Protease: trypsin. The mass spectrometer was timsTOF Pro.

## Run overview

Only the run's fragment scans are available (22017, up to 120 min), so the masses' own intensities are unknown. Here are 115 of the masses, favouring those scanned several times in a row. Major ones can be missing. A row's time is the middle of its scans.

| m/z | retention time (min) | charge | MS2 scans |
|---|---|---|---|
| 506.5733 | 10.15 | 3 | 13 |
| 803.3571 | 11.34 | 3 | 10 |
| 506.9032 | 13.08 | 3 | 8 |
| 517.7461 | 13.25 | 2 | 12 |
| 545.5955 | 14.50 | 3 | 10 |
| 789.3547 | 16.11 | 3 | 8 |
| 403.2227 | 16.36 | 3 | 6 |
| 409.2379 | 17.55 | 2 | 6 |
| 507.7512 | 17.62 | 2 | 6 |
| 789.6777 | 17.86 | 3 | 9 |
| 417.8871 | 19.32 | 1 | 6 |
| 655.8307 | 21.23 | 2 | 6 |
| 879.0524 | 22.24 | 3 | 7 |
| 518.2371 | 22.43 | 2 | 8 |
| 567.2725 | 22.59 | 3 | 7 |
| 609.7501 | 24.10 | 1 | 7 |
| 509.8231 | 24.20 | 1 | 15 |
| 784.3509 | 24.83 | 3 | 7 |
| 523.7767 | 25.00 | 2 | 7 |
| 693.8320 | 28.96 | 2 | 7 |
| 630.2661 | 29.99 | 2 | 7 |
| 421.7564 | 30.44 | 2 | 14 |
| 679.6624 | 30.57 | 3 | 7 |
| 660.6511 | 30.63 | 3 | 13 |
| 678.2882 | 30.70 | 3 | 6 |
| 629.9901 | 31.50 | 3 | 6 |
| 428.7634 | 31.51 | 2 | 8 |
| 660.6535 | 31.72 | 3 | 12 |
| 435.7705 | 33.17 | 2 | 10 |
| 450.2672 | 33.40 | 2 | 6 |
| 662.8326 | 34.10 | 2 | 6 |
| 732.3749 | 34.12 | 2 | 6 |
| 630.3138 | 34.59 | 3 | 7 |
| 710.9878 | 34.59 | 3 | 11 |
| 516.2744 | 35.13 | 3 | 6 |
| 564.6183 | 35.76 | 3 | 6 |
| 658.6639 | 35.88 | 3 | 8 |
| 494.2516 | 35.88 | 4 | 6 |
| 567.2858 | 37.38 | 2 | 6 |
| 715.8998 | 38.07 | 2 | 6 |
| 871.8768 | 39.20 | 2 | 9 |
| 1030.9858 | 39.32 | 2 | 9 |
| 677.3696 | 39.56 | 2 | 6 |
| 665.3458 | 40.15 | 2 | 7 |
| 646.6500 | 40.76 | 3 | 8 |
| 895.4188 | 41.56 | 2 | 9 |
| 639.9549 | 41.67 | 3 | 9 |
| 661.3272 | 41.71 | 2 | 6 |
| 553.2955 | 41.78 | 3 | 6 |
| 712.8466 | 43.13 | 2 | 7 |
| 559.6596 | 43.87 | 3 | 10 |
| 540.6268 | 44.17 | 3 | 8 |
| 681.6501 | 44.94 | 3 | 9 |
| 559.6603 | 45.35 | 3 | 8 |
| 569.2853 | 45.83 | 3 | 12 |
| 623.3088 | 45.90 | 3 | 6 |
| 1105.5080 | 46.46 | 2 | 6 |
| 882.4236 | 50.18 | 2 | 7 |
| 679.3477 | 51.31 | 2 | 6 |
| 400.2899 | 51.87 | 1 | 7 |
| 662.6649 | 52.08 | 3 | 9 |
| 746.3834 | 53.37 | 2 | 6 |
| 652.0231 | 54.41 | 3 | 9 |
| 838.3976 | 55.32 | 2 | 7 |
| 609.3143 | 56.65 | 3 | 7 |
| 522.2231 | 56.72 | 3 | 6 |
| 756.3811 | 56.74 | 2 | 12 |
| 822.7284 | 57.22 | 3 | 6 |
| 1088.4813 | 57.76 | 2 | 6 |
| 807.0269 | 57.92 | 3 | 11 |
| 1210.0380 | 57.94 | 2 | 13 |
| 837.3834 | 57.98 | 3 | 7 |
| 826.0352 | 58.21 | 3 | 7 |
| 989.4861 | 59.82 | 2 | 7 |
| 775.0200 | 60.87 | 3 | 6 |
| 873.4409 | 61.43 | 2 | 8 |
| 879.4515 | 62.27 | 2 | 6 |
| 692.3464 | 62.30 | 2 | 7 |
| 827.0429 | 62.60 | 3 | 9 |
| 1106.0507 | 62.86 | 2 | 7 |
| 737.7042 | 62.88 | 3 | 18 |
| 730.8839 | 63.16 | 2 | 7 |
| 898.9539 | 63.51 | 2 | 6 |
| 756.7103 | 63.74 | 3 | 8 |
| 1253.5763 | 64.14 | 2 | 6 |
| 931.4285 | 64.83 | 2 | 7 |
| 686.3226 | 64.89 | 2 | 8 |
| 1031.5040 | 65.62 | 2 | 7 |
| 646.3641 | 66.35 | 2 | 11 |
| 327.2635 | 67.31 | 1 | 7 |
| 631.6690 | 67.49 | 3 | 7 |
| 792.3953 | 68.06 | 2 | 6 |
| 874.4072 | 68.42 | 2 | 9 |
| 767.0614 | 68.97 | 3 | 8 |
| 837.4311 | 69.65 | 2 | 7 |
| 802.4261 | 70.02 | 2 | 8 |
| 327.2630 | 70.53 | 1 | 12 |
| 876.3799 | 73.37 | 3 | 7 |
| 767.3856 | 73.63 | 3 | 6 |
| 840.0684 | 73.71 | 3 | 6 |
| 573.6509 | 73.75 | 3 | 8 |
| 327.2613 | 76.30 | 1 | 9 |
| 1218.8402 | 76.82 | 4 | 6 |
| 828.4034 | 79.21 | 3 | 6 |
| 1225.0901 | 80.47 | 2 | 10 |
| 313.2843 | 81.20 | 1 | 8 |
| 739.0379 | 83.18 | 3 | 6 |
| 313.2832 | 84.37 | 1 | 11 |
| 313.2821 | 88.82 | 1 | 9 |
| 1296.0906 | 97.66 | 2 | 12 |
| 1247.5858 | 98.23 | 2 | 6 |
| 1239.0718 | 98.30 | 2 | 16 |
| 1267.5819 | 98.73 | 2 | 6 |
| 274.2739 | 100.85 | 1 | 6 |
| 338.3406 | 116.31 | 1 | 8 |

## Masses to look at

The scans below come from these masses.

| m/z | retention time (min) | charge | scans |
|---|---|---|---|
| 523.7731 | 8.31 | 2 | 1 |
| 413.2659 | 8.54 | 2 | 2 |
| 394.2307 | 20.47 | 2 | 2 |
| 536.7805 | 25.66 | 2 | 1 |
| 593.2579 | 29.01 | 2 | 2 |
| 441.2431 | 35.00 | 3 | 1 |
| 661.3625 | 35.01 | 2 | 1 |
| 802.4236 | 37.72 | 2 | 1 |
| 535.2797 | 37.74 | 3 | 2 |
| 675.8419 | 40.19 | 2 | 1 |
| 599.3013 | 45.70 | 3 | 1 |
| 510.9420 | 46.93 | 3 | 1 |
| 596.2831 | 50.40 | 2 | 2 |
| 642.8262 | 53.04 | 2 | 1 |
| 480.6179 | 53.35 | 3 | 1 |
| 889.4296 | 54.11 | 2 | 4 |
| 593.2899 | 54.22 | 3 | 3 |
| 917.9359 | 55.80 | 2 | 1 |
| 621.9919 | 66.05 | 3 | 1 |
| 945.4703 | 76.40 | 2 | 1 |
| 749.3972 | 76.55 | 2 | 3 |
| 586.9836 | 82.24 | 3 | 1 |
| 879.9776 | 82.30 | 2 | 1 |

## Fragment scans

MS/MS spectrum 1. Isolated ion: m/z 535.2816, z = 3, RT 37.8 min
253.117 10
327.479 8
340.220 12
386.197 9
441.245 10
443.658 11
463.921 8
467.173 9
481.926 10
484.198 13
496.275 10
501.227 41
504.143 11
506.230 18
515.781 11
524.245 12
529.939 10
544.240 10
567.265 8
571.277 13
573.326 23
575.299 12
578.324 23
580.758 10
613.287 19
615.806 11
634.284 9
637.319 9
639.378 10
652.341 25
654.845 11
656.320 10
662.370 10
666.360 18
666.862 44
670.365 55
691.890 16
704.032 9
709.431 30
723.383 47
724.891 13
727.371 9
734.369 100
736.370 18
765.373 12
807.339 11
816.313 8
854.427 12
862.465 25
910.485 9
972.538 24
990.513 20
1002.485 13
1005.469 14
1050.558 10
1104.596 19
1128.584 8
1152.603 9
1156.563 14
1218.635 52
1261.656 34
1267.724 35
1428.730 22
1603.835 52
Interpreted peaks:
| m/z | ion |
|---|---|
| 637.319 | y5 |
| 734.369 | y6 +P |
| 862.465 | y7 +K |
| 990.513 | y8 +Q |
| 1218.635 | y10 +DL |
| 666.360 | y11 2+ +L |
| 723.383 | y12 2+ +N |
| 386.197 | b3 +[Carbamidomethyl]-TNL |
| 501.227 | b4 +D |
| 506.230 | y4-H2O |
| 1267.724 | y11-CH4SO |
| 1428.730 | y12-NH3 |
| 484.198 | b4-NH3 |
| 1603.835 | parent |
Leading candidate: [Carbamidomethyl]-TNLDLQKPLETM[Oxidation]K (0.90)

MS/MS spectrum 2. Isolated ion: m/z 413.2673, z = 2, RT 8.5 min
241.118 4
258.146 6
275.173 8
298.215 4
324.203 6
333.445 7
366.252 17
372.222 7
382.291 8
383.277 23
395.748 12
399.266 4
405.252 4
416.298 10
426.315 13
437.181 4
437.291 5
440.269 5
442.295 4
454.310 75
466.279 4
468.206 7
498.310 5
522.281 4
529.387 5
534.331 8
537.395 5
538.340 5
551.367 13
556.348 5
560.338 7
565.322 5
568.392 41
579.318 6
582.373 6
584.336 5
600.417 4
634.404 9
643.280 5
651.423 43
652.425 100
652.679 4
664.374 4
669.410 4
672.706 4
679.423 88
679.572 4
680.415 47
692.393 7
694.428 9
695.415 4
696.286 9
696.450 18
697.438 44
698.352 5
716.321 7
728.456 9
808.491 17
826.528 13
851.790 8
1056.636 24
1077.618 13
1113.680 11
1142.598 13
Interpreted peaks:
| m/z | ion |
|---|---|
| 275.173 | y2 +QK |
| 372.222 | y3 +P |
| 556.348 | y5 +LA |
| 383.277 | b3 +IRL |
| 454.310 | b4 +A |
| 551.367 | b5 +P |
| 679.423 | b6 +Q |
| 258.146 | y2-NH3 |
| 695.415 | y6-NH3 |
| 366.252 | b3-NH3 |
| 437.291 | b4-NH3 |
| 534.331 | b5-NH3 |
Leading candidate: IRLAPQK (0.55) or other (0.45)

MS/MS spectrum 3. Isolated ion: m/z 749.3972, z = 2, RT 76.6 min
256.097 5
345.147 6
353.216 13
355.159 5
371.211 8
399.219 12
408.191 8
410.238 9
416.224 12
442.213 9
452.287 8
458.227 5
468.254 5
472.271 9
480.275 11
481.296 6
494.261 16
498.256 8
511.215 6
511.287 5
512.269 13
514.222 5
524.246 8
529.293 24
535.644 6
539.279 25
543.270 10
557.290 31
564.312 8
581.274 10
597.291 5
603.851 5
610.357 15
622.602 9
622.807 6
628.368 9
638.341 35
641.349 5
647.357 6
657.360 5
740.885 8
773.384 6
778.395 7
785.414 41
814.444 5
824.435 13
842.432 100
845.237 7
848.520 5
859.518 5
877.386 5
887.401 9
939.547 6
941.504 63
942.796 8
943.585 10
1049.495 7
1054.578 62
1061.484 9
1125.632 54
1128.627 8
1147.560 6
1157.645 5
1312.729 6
Interpreted peaks:
| m/z | ion |
|---|---|
| 480.275 | y4 |
| 638.341 | y6 +GT |
| 785.414 | y7 +F |
| 842.432 | y8 +G |
| 941.504 | y9 +V |
| 1054.578 | y10 +L |
| 1125.632 | y11 +A |
| 557.290 | b6 |
| 564.312 | y5-NH3 |
| 824.435 | y8-H2O |
| 603.851 | y12-H2O 2+ |
| 647.357 | y13-H2O 2+ |
| 256.097 | b3-H2O |
| 355.159 | b4-H2O |
| 539.279 | b6-H2O |
| 1147.560 | b12-H2O |
| 529.293 | a6 |
| 740.885 | parent-NH3 2+ |
Leading candidate: GESVALVGFGTFSVK (0.99)

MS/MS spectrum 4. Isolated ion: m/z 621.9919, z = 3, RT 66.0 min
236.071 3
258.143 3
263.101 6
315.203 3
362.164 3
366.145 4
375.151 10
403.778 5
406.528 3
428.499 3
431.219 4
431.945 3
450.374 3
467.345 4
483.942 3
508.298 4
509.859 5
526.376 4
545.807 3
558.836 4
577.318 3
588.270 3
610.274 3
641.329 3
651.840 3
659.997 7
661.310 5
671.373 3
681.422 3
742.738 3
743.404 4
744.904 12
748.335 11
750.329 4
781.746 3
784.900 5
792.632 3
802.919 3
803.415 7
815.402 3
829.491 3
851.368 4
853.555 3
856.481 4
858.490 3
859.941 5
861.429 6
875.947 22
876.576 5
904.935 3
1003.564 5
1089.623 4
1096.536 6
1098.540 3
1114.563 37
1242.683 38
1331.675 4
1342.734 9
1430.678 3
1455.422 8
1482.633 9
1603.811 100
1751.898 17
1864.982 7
Interpreted peaks:
| m/z | ion |
|---|---|
| 661.310 | y6 |
| 748.335 | y7 +S |
| 861.429 | y8 +I |
| 431.219 | y8 2+ |
| 1114.563 | y11 +PGV |
| 1242.683 | y12 +K |
| 671.373 | y13 2+ +V |
| 744.904 | y14 2+ +F |
| 1603.811 | y15 +D |
| 875.947 | y16 2+ +F |
| 1003.564 | b9 |
| 558.836 | b10 2+ +I |
| 258.143 | y2-NH3 |
| 263.101 | internal FD |
Leading candidate: IFDFVKPGVISGDDVQK (0.99)

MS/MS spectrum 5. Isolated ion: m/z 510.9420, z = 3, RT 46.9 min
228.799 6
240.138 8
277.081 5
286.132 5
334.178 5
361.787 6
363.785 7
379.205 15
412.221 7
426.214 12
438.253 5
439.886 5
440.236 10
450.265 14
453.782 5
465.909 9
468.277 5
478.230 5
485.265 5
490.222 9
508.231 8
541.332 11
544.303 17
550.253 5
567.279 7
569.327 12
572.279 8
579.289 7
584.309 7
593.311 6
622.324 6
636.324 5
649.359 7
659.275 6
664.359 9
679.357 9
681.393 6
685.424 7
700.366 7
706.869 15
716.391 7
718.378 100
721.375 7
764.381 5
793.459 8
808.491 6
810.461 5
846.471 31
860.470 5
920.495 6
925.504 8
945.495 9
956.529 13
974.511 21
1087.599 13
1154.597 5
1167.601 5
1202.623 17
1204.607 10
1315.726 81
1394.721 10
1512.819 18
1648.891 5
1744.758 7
Interpreted peaks:
| m/z | ion |
|---|---|
| 379.205 | y3 +TMK |
| 508.231 | y4 +E |
| 718.378 | y6 +PL |
| 846.471 | y7 +K |
| 974.511 | y8 +Q |
| 1087.599 | y9 +L |
| 544.303 | y9 2+ |
| 1202.623 | y10 +D |
| 1315.726 | y11 +L |
| 490.222 | y4-H2O |
| 700.366 | y6-H2O |
| 956.529 | y8-H2O |
| 593.311 | y10-NH3 2+ |
| 649.359 | y11-H2O 2+ |
| 706.869 | y12-NH3 2+ |
| 468.277 | internal KPLE |
Leading candidate: TNLDLQKPLETMK (0.99)

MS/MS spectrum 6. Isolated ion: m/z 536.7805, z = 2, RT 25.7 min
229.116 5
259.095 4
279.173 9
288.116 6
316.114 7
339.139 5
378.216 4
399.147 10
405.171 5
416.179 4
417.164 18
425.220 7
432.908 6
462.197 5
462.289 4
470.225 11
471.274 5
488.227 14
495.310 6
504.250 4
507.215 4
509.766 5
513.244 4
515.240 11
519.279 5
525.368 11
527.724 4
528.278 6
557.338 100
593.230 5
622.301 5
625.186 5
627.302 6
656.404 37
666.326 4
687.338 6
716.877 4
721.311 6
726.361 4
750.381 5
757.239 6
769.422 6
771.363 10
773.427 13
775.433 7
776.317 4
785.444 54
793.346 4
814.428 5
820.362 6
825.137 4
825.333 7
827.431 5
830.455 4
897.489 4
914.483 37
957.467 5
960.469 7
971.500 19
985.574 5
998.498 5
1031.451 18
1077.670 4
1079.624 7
Interpreted peaks:
| m/z | ion |
|---|---|
| 557.338 | y5 |
| 279.173 | y5 2+ |
| 656.404 | y6 +V |
| 785.444 | y7 +E |
| 914.483 | y8 +E |
| 971.500 | y9 +G |
| 288.116 | b3 +TGE |
| 417.164 | b4 +E |
| 726.361 | b7 +VPI |
| 399.147 | b4-H2O |
| 528.278 | parent-NH3 2+ |
| 229.116 | internal EV |
| 316.114 | internal GEE |
Leading candidate: TGEEVPITAR (0.98)

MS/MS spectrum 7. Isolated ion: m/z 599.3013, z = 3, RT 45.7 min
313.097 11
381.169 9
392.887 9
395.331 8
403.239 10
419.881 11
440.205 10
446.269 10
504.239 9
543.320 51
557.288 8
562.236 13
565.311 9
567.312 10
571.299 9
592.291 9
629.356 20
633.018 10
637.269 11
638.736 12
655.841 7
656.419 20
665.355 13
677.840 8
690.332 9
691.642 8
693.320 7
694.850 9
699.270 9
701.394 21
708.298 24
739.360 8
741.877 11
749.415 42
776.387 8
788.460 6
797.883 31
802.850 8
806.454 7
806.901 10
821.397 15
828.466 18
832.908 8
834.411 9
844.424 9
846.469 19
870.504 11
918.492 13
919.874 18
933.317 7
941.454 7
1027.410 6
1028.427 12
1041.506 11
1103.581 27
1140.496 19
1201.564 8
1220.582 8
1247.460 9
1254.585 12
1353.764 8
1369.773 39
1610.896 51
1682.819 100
Interpreted peaks:
| m/z | ion |
|---|---|
| 446.269 | y4 |
| 543.320 | y5 +P |
| 656.419 | y6 +L |
| 828.466 | y8 +GD |
| 1103.581 | y10 +QF |
| 677.840 | y12 2+ +HN |
| 741.877 | y14 2+ +GA |
| 1682.819 | y16 +AE |
| 693.320 | b7 |
| 821.397 | b8 +Q |
| 1140.496 | b11 +FGD |
| 797.883 | y15-NH3 2+ |
| 832.908 | y16-H2O 2+ |
| 504.239 | b10-H2O 2+ |
| 562.236 | b11-NH3 2+ |
Leading candidate: LAEGAHNQFGDLPTVAR (0.99)

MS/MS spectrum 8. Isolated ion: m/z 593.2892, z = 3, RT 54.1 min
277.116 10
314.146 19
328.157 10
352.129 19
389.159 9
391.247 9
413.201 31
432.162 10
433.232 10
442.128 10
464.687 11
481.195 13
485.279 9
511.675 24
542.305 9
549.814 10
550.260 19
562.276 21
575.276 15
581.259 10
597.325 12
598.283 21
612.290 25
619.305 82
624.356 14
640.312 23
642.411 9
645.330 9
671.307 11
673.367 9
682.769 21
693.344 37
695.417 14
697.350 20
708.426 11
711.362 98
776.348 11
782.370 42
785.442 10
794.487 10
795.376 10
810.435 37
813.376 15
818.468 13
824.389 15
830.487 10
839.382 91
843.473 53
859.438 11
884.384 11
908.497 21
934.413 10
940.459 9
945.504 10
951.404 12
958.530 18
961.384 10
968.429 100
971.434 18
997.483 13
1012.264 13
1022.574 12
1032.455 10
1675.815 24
Interpreted peaks:
| m/z | ion |
|---|---|
| 562.276 | y5 |
| 619.305 | y6 +G |
| 782.370 | y7 +Y |
| 839.382 | y8 +G |
| 968.429 | y9 +E |
| 612.290 | b6 |
| 711.362 | b7 +V |
| 810.435 | b8 +V |
| 951.404 | y9-NH3 |
| 575.276 | y11-NH3 2+ |
| 824.389 | y16-NH3 2+ |
| 693.344 | b7-H2O |
| 413.201 | internal PTDV |
Leading candidate: IANPTDVVEGYGDVSNK (0.90)

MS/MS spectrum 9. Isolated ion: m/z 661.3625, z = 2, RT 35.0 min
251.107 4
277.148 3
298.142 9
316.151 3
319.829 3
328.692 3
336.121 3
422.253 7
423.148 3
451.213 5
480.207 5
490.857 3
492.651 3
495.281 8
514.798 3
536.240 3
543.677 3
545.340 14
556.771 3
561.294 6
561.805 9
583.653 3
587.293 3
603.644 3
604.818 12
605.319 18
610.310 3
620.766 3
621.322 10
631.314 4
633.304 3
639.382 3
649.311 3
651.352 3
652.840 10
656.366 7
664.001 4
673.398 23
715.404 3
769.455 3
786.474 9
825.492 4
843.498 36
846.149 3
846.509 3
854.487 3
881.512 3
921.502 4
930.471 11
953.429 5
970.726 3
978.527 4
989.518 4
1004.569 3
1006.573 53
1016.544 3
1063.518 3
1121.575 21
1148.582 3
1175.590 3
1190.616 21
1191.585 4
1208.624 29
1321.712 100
Interpreted peaks:
| m/z | ion |
|---|---|
| 545.340 | y4 |
| 673.398 | y5 +Q |
| 786.474 | y6 +L |
| 843.498 | y7 +G |
| 422.253 | y7 2+ |
| 1006.573 | y8 +Y |
| 1121.575 | y9 +D |
| 561.294 | y9 2+ |
| 1208.624 | y10 +S |
| 604.818 | y10 2+ |
| 316.151 | b3 +LSD |
| 536.240 | b5 +YG |
| 649.311 | b6 +L |
| 1175.590 | b10 |
| 656.366 | y5-NH3 |
| 328.692 | y5-NH3 2+ |
| 769.455 | y6-NH3 |
| 825.492 | y7-H2O |
| 495.281 | y8-NH3 2+ |
| 1190.616 | y10-H2O |
| 1191.585 | y10-NH3 |
| 298.142 | b3-H2O |
| 631.314 | b6-H2O |
| 621.322 | a6 |
| 652.840 | parent-NH3 2+ |
| 1321.712 | parent |
| 423.148 | internal SDYG |
Leading candidate: LSDYGLQLREK (0.99)

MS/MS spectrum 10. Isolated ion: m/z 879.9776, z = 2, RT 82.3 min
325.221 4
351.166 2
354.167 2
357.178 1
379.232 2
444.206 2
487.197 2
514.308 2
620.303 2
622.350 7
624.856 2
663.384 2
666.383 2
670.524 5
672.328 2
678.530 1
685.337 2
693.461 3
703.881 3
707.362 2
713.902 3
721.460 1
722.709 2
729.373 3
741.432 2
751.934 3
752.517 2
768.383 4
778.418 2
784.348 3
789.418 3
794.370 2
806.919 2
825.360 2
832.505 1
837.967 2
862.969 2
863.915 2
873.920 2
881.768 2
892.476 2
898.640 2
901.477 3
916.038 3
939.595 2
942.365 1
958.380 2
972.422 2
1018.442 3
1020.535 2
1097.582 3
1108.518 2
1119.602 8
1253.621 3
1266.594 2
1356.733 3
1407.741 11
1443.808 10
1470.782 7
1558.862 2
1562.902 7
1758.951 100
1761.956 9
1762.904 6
Interpreted peaks:
| m/z | ion |
|---|---|
| 663.384 | y6 |
| 778.418 | y7 +D |
| 1020.535 | y9 +EI |
| 1119.602 | y10 +V |
| 1443.808 | y13 +PVK |
| 1558.862 | y14 +D |
| 1356.733 | b12 |
| 1470.782 | b13 +N |
| 806.919 | b15 2+ +AA |
| 713.902 | y13-NH3 2+ |
| 622.350 | b6-H2O |
| 1758.951 | parent |
Leading candidate: SLDPVKVEIDFINAAK (0.99)

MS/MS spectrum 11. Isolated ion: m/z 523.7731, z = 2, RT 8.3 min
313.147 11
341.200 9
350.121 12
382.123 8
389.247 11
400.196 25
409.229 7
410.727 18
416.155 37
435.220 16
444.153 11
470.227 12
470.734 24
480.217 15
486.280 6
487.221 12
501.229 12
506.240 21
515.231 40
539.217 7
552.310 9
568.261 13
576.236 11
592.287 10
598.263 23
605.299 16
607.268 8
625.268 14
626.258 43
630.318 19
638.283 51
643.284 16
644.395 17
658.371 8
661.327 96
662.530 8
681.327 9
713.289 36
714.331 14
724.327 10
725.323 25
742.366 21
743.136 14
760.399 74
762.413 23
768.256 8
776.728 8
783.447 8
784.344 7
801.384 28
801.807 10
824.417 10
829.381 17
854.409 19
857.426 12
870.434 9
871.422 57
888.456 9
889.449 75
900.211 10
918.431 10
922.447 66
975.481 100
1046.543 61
Interpreted peaks:
| m/z | ion |
|---|---|
| 661.327 | y5 |
| 760.399 | y6 +V |
| 888.456 | y7 +Q |
| 975.481 | y8 +S |
| 501.229 | b5 |
| 638.283 | b6 +H |
| 870.434 | y7-H2O |
| 871.422 | y7-NH3 |
| 400.196 | internal HYV |
| 416.155 | internal DHY |
| 480.217 | internal QVDH |
Leading candidate: ASQVDHYVK (0.90)

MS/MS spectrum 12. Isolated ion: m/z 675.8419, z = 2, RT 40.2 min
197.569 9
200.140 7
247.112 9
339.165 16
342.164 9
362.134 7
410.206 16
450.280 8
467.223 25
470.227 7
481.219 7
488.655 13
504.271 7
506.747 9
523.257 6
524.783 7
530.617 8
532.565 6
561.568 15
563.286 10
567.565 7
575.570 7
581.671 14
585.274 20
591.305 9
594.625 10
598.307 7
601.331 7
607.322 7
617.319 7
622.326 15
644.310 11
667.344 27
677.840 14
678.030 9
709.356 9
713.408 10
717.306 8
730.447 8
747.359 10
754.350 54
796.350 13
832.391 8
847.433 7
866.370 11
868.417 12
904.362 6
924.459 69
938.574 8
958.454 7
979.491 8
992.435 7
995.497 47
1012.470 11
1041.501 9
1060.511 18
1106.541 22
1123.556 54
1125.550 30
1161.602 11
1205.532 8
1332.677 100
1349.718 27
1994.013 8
Interpreted peaks:
| m/z | ion |
|---|---|
| 504.271 | y4 |
| 591.305 | y5 +S |
| 754.350 | y6 +Y |
| 924.459 | y8 +GI |
| 995.497 | y9 +A |
| 1123.556 | y10 +Q |
| 847.433 | b8 |
| 1106.541 | y10-NH3 |
| 339.165 | b3-NH3 |
| 410.206 | b4-NH3 |
| 467.223 | b5-NH3 |
| 958.454 | b9-H2O |
| 200.140 | a2 |
| 667.344 | parent-NH3 2+ |
Leading candidate: QVQAGIYSEIDK (0.99)

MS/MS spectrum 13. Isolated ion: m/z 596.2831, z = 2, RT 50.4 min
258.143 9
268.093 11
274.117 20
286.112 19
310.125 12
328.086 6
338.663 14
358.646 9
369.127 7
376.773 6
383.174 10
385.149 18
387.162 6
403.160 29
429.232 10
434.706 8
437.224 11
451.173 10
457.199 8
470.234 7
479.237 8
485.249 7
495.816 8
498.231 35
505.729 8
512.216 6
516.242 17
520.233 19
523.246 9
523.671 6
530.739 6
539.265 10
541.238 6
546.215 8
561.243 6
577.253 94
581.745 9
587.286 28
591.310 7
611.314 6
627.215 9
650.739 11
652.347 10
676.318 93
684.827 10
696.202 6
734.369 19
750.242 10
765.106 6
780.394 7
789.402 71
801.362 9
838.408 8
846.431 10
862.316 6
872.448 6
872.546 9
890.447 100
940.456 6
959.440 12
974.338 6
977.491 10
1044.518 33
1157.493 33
Interpreted peaks:
| m/z | ion |
|---|---|
| 520.233 | y4 |
| 577.253 | y5 +G |
| 676.318 | y6 +V |
| 338.663 | y6 2+ |
| 789.402 | y7 +L |
| 890.447 | y8 +T |
| 403.160 | b3 +DWT |
| 516.242 | b4 +L |
| 801.362 | b7 +VGE |
| 872.448 | y8-H2O |
| 385.149 | b3-H2O |
| 498.231 | b4-H2O |
| 274.117 | a2 |
Leading candidate: DWTLVGEESR (0.99)

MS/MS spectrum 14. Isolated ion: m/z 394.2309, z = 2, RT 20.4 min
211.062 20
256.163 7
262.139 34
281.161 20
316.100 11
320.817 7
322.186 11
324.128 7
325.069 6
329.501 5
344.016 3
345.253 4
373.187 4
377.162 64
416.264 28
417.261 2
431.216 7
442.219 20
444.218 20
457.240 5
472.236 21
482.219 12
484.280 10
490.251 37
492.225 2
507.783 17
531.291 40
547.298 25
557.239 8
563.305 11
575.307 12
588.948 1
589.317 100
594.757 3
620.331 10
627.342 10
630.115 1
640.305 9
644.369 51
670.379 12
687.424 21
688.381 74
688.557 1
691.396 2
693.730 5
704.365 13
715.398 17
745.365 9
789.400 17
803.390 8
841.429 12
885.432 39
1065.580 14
Interpreted peaks:
| m/z | ion |
|---|---|
| 262.139 | y2 +DK |
| 377.162 | y3 +D |
| 490.251 | y4 +L |
| 589.317 | y5 +V |
| 688.381 | y6 +V |
| 472.236 | y4-H2O |
| 670.379 | y6-H2O |
Leading candidate: VVVLDDK (0.98)

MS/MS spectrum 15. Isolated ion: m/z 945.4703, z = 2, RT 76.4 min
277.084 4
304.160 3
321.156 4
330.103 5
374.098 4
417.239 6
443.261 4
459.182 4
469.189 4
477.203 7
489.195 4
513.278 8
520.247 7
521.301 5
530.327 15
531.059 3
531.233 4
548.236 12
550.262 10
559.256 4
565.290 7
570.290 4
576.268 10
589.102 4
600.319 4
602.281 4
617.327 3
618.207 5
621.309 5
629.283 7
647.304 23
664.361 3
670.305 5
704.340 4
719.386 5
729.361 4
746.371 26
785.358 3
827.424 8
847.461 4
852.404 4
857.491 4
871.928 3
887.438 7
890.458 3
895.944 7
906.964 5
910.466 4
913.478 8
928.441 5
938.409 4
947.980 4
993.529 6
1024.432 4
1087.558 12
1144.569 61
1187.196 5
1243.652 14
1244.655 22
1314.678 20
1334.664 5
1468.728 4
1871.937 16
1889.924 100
Interpreted peaks:
| m/z | ion |
|---|---|
| 304.160 | y2 +ER |
| 417.239 | y3 +L |
| 530.327 | y4 +I |
| 1087.558 | y9 |
| 1144.569 | y10 +G |
| 1243.652 | y11 +V |
| 1314.678 | y12 +A |
| 895.944 | y16 2+ |
| 576.268 | b5 |
| 647.304 | b6 +A |
| 746.371 | b7 +V |
| 887.438 | y16-NH3 2+ |
| 913.478 | parent-CH4SO 2+ |
Leading candidate: VSEM[Oxidation]LAVGDDDLVILER (0.99)

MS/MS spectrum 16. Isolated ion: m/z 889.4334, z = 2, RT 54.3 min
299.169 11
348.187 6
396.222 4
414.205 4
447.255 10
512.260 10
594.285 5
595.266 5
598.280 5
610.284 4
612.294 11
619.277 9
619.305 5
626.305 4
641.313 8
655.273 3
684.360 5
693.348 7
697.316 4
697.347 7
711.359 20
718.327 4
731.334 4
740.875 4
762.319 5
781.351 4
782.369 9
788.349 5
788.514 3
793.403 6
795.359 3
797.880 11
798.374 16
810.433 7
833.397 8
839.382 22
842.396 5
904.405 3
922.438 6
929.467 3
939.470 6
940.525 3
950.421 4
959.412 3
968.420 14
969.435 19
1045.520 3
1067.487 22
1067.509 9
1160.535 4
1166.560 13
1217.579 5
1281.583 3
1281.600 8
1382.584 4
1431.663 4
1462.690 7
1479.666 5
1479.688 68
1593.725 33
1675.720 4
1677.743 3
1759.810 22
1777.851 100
The same neutral mass as scan 8, in a different charge state and at about the same time. Shared peaks include scan 8's b6, b7, b8, y6, y7, y8 and y9.
Interpreted peaks:
| m/z | ion |
|---|---|
| 348.187 | y3 +SNK |
| 447.255 | y4 +V |
| 619.305 | y6 +GD |
| 782.369 | y7 +Y |
| 839.382 | y8 +G |
| 968.420 | y9 +E |
| 1067.509 | y10 +V |
| 1166.560 | y11 +V |
| 1281.600 | y12 +D |
| 1479.688 | y14 +PT |
| 1593.725 | y15 +N |
| 299.169 | b3 +IAN |
| 396.222 | b4 +P |
| 612.294 | b6 +TD |
| 711.359 | b7 +V |
| 810.433 | b8 +V |
| 939.470 | b9 +E |
| 950.421 | y9-H2O |
| 1462.690 | y14-NH3 |
| 731.334 | y14-H2O 2+ |
| 788.349 | y15-H2O 2+ |
| 594.285 | b6-H2O |
| 595.266 | b6-NH3 |
| 693.348 | b7-H2O |
| 793.403 | b8-NH3 |
| 922.438 | b9-NH3 |
| 1777.851 | parent |
| 641.313 | internal PTDVVE |
Leading candidate: IANPTDVVEGYGDVSNK (0.99)

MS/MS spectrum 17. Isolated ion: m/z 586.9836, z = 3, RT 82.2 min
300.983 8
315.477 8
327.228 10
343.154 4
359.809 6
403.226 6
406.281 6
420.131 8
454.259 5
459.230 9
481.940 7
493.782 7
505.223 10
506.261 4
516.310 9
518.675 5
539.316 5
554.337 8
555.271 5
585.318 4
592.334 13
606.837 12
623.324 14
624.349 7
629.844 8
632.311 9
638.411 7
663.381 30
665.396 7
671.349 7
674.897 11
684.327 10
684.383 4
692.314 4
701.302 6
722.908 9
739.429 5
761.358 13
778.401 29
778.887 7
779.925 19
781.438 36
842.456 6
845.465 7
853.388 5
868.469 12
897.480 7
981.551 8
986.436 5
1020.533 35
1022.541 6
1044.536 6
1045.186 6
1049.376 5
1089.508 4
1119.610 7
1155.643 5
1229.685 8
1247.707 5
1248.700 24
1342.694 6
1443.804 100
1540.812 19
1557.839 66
Same neutral mass as scan 10, at another charge and at about the same time. Shared peaks include scan 10's y6, y7, y9, y10 and y13.
Interpreted peaks:
| m/z | ion |
|---|---|
| 403.226 | y4 |
| 516.310 | y5 +I |
| 663.381 | y6 +F |
| 778.401 | y7 +D |
| 1020.533 | y9 +EI |
| 1119.610 | y10 +V |
| 1247.707 | y11 +K |
| 624.349 | y11 2+ |
| 1443.804 | y13 +PV |
| 481.940 | y13 3+ |
| 779.925 | y14 2+ +D |
| 739.429 | b7 |
| 868.469 | b8 +E |
| 981.551 | b9 +I |
| 1229.685 | y11-H2O |
| 1540.812 | y14-H2O |
| 623.324 | b6-NH3 |
| 505.223 | internal EIDF |
Leading candidate: SLDPVKVEIDFINAAK (0.99)

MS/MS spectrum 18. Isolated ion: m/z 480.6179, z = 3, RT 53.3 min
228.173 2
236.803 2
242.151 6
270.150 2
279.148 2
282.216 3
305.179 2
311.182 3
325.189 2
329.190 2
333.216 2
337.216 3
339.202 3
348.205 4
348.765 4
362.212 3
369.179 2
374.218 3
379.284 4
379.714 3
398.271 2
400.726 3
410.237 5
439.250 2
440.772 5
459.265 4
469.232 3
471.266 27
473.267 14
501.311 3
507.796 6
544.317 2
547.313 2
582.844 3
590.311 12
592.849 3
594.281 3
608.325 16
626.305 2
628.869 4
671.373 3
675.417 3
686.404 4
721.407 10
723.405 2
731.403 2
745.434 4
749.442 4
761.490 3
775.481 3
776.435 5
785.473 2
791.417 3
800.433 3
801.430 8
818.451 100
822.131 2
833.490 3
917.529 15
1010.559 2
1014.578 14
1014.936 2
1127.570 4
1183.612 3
Interpreted peaks:
| m/z | ion |
|---|---|
| 374.218 | y4 |
| 471.266 | y5 +P |
| 608.325 | y6 +H |
| 721.407 | y7 +L |
| 818.451 | y8 +P |
| 917.529 | y9 +V |
| 459.265 | y9 2+ |
| 1014.578 | y10 +P |
| 507.796 | y10 2+ |
| 592.849 | y12 2+ +GL |
| 801.430 | y8-NH3 |
| 228.173 | a3 |
| 242.151 | internal IAG |
| 339.202 | internal AGLP |
| 348.205 | internal PLH |
Leading candidate: AIAGLPVPLHPGAAR (0.99)

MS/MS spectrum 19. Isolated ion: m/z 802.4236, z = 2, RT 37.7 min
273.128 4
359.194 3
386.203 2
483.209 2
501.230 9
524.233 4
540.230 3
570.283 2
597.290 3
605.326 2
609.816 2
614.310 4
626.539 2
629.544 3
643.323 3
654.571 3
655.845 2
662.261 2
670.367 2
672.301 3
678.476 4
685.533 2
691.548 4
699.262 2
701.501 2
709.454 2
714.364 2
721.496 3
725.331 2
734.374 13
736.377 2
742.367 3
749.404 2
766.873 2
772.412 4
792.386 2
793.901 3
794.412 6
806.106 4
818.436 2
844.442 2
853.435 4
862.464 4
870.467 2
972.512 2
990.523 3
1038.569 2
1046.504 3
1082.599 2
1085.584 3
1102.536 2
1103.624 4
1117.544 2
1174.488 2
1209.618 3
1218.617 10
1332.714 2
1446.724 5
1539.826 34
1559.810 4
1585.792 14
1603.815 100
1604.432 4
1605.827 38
Same neutral mass as scan 1, at another charge and at about the same time. Recurring here: scan 1's b3, b4, y6, y7, y8 and y10.
Interpreted peaks:
| m/z | ion |
|---|---|
| 524.233 | y4 |
| 734.374 | y6 +PL |
| 862.464 | y7 +K |
| 990.523 | y8 +Q |
| 1103.624 | y9 +L |
| 1218.617 | y10 +D |
| 609.816 | y10 2+ |
| 386.203 | b3 +[Carbamidomethyl]-TNL |
| 501.230 | b4 +D |
| 614.310 | b5 +L |
| 742.367 | b6 +Q |
| 870.467 | b7 +K |
| 1209.618 | b10 +PLE |
| 605.326 | b10 2+ |
| 655.845 | b11 2+ +T |
| 844.442 | y7-H2O |
| 972.512 | y8-H2O |
| 1085.584 | y9-H2O |
| 714.364 | y12-H2O 2+ |
| 483.209 | b4-H2O |
| 597.290 | b5-NH3 |
| 725.331 | b6-NH3 |
| 853.435 | b7-NH3 |
| 793.901 | parent-NH3 2+ |
| 1603.815 | parent |
Leading candidate: [Carbamidomethyl]-TNLDLQKPLETM[Oxidation]K (0.60) or other (0.40)

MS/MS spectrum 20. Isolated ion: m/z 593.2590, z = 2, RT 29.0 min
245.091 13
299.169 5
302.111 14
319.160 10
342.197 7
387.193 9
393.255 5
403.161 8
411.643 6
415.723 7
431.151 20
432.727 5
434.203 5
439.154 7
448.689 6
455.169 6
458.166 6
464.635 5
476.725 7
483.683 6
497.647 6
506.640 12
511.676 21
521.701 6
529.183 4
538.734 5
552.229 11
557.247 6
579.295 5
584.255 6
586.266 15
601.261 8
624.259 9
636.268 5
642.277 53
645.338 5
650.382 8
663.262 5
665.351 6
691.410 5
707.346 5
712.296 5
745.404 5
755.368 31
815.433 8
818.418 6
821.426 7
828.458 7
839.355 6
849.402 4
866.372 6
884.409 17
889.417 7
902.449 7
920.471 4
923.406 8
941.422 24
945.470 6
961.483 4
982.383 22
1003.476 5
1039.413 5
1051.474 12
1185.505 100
Interpreted peaks:
| m/z | ion |
|---|---|
| 319.160 | y3 +DGK |
| 642.277 | y6 +GEH |
| 755.368 | y7 +L |
| 884.409 | y8 +E |
| 941.422 | y9 +G |
| 245.091 | b2 +FN[Ammonia-loss] |
| 302.111 | b3 +G |
| 431.151 | b4 +E |
| 601.261 | b6 +LG |
| 982.383 | b9 +EHD |
| 1039.413 | b10 +G |
| 434.203 | y8-NH3 2+ |
| 923.406 | y9-H2O |
| 712.296 | b7-H2O |
| 403.161 | a4 |
| 584.255 | parent-H2O 2+ |
| 1185.505 | parent |
| 439.154 | internal GEHD |
Leading candidate: FN[Ammonia-loss]GELGEHDGK (0.75) or other (0.25)

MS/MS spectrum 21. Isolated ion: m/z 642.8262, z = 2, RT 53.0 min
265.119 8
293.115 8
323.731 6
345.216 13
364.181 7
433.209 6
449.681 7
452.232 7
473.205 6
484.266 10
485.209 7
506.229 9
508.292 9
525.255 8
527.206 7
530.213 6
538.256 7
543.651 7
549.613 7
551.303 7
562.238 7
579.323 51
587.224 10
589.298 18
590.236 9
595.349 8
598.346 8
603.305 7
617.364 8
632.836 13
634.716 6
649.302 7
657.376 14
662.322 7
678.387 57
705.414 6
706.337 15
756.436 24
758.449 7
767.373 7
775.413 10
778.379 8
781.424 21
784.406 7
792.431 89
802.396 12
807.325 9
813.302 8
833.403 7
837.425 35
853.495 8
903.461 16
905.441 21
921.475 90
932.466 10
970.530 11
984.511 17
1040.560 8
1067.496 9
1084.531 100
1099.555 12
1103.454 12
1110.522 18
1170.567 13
Interpreted peaks:
| m/z | ion |
|---|---|
| 345.216 | y3 +GLR |
| 508.292 | y4 +Y |
| 579.323 | y5 +A |
| 678.387 | y6 +V |
| 792.431 | y7 +N |
| 921.475 | y8 +E |
| 1084.531 | y9 +Y |
| 364.181 | b3 +SIY |
| 706.337 | b6 +ENV |
| 1110.522 | b10 |
| 775.413 | y7-NH3 |
| 903.461 | y8-H2O |
| 452.232 | y8-H2O 2+ |
| 1067.496 | y9-NH3 |
| 590.236 | b5-NH3 |
Leading candidate: SIYENVAYGLR (0.99)

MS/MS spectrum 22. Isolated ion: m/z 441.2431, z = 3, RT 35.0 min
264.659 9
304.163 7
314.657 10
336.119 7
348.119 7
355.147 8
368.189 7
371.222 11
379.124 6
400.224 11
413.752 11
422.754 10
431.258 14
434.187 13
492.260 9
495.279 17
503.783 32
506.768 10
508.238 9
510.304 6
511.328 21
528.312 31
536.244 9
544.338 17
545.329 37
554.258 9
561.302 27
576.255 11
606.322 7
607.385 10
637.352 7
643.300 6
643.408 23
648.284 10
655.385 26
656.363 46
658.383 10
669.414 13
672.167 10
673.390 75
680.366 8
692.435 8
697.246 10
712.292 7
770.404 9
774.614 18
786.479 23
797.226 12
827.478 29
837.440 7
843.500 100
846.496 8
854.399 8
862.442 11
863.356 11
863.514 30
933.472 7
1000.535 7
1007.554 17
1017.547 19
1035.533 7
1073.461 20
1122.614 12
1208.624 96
Same neutral mass as scan 9, in a different charge state and at about the same time. Recurring here: scan 9's b5, y4, y5, y6, y7, y9 2+ and y10.
Interpreted peaks:
| m/z | ion |
|---|---|
| 545.329 | y4 |
| 673.390 | y5 +Q |
| 786.479 | y6 +L |
| 843.500 | y7 +G |
| 503.783 | y8 2+ +Y |
| 561.302 | y9 2+ +D |
| 1208.624 | y10 +S |
| 536.244 | b5 |
| 528.312 | y4-NH3 |
| 264.659 | y4-NH3 2+ |
| 655.385 | y5-H2O |
| 656.363 | y5-NH3 |
| 495.279 | y8-NH3 2+ |
| 508.238 | a5 |
| 336.119 | internal DYG |
Leading candidate: LSDYGLQLREK (0.99)

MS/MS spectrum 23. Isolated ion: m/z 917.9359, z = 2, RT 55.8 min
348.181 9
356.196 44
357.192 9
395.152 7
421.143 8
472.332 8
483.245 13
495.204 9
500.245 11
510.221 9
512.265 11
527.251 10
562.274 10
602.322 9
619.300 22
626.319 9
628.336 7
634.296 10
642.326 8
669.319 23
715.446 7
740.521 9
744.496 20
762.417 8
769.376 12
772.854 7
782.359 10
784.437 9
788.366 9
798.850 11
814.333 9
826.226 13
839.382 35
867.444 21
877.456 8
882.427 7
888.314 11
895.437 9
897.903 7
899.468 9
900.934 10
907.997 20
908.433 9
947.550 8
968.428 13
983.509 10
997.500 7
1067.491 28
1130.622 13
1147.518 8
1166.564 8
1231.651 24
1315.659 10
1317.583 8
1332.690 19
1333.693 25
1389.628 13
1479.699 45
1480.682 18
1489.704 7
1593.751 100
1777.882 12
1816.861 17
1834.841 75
Against scan 16, the neutral mass is about 57.00 Da heavier. Shared peaks include that scan's y6, y7, y8, y9, y10, y11, y14 and y15. Moved by the same mass: scan 16's b8 to 867.444.
Interpreted peaks:
| m/z | ion |
|---|---|
| 348.181 | y3 +SNK |
| 562.274 | y5 +DV |
| 619.300 | y6 +G |
| 782.359 | y7 +Y |
| 839.382 | y8 +G |
| 968.428 | y9 +E |
| 1067.491 | y10 +V |
| 1166.564 | y11 +V |
| 1479.699 | y14 +PTD |
| 1593.751 | y15 +N |
| 356.196 | b3 +[Carbamidomethyl]-IAN |
| 669.319 | b6 +PTD |
| 867.444 | b8 +VV |
| 788.366 | y15-H2O 2+ |
| 512.265 | internal PTDVV |
Leading candidate: [Carbamidomethyl]-IANPTDVVEGYGDVSNK (0.75) or other (0.25)

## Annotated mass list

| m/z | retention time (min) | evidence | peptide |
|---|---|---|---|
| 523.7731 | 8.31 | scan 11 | ASQVDHYVK |
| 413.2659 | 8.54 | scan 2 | IRLAPQK (uncertain) |
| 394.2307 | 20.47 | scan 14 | VVVLDDK |
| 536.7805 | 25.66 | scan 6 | TGEEVPITAR |
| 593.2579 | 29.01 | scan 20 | FN[Ammonia-loss]GELGEHDGK (uncertain) |
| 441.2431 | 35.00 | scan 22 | LSDYGLQLREK |
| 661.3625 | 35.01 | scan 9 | LSDYGLQLREK |
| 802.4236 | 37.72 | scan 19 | [Carbamidomethyl]-TNLDLQKPLETM[Oxidation]K (uncertain) |
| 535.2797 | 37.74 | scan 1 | [Carbamidomethyl]-TNLDLQKPLETM[Oxidation]K |
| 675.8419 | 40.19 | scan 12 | QVQAGIYSEIDK |
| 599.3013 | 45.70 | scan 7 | LAEGAHNQFGDLPTVAR |
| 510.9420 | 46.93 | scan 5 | TNLDLQKPLETMK |
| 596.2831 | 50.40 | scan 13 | DWTLVGEESR |
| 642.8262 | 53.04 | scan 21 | SIYENVAYGLR |
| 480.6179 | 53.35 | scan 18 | AIAGLPVPLHPGAAR |
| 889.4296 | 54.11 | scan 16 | IANPTDVVEGYGDVSNK |
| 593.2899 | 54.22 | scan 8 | IANPTDVVEGYGDVSNK |
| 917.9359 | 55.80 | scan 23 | [Carbamidomethyl]-IANPTDVVEGYGDVSNK (uncertain) |
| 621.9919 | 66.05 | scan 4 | IFDFVKPGVISGDDVQK |
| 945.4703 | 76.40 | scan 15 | VSEM[Oxidation]LAVGDDDLVILER |
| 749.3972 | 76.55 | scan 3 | GESVALVGFGTFSVK |
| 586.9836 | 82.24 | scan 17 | SLDPVKVEIDFINAAK |
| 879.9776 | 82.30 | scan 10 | SLDPVKVEIDFINAAK |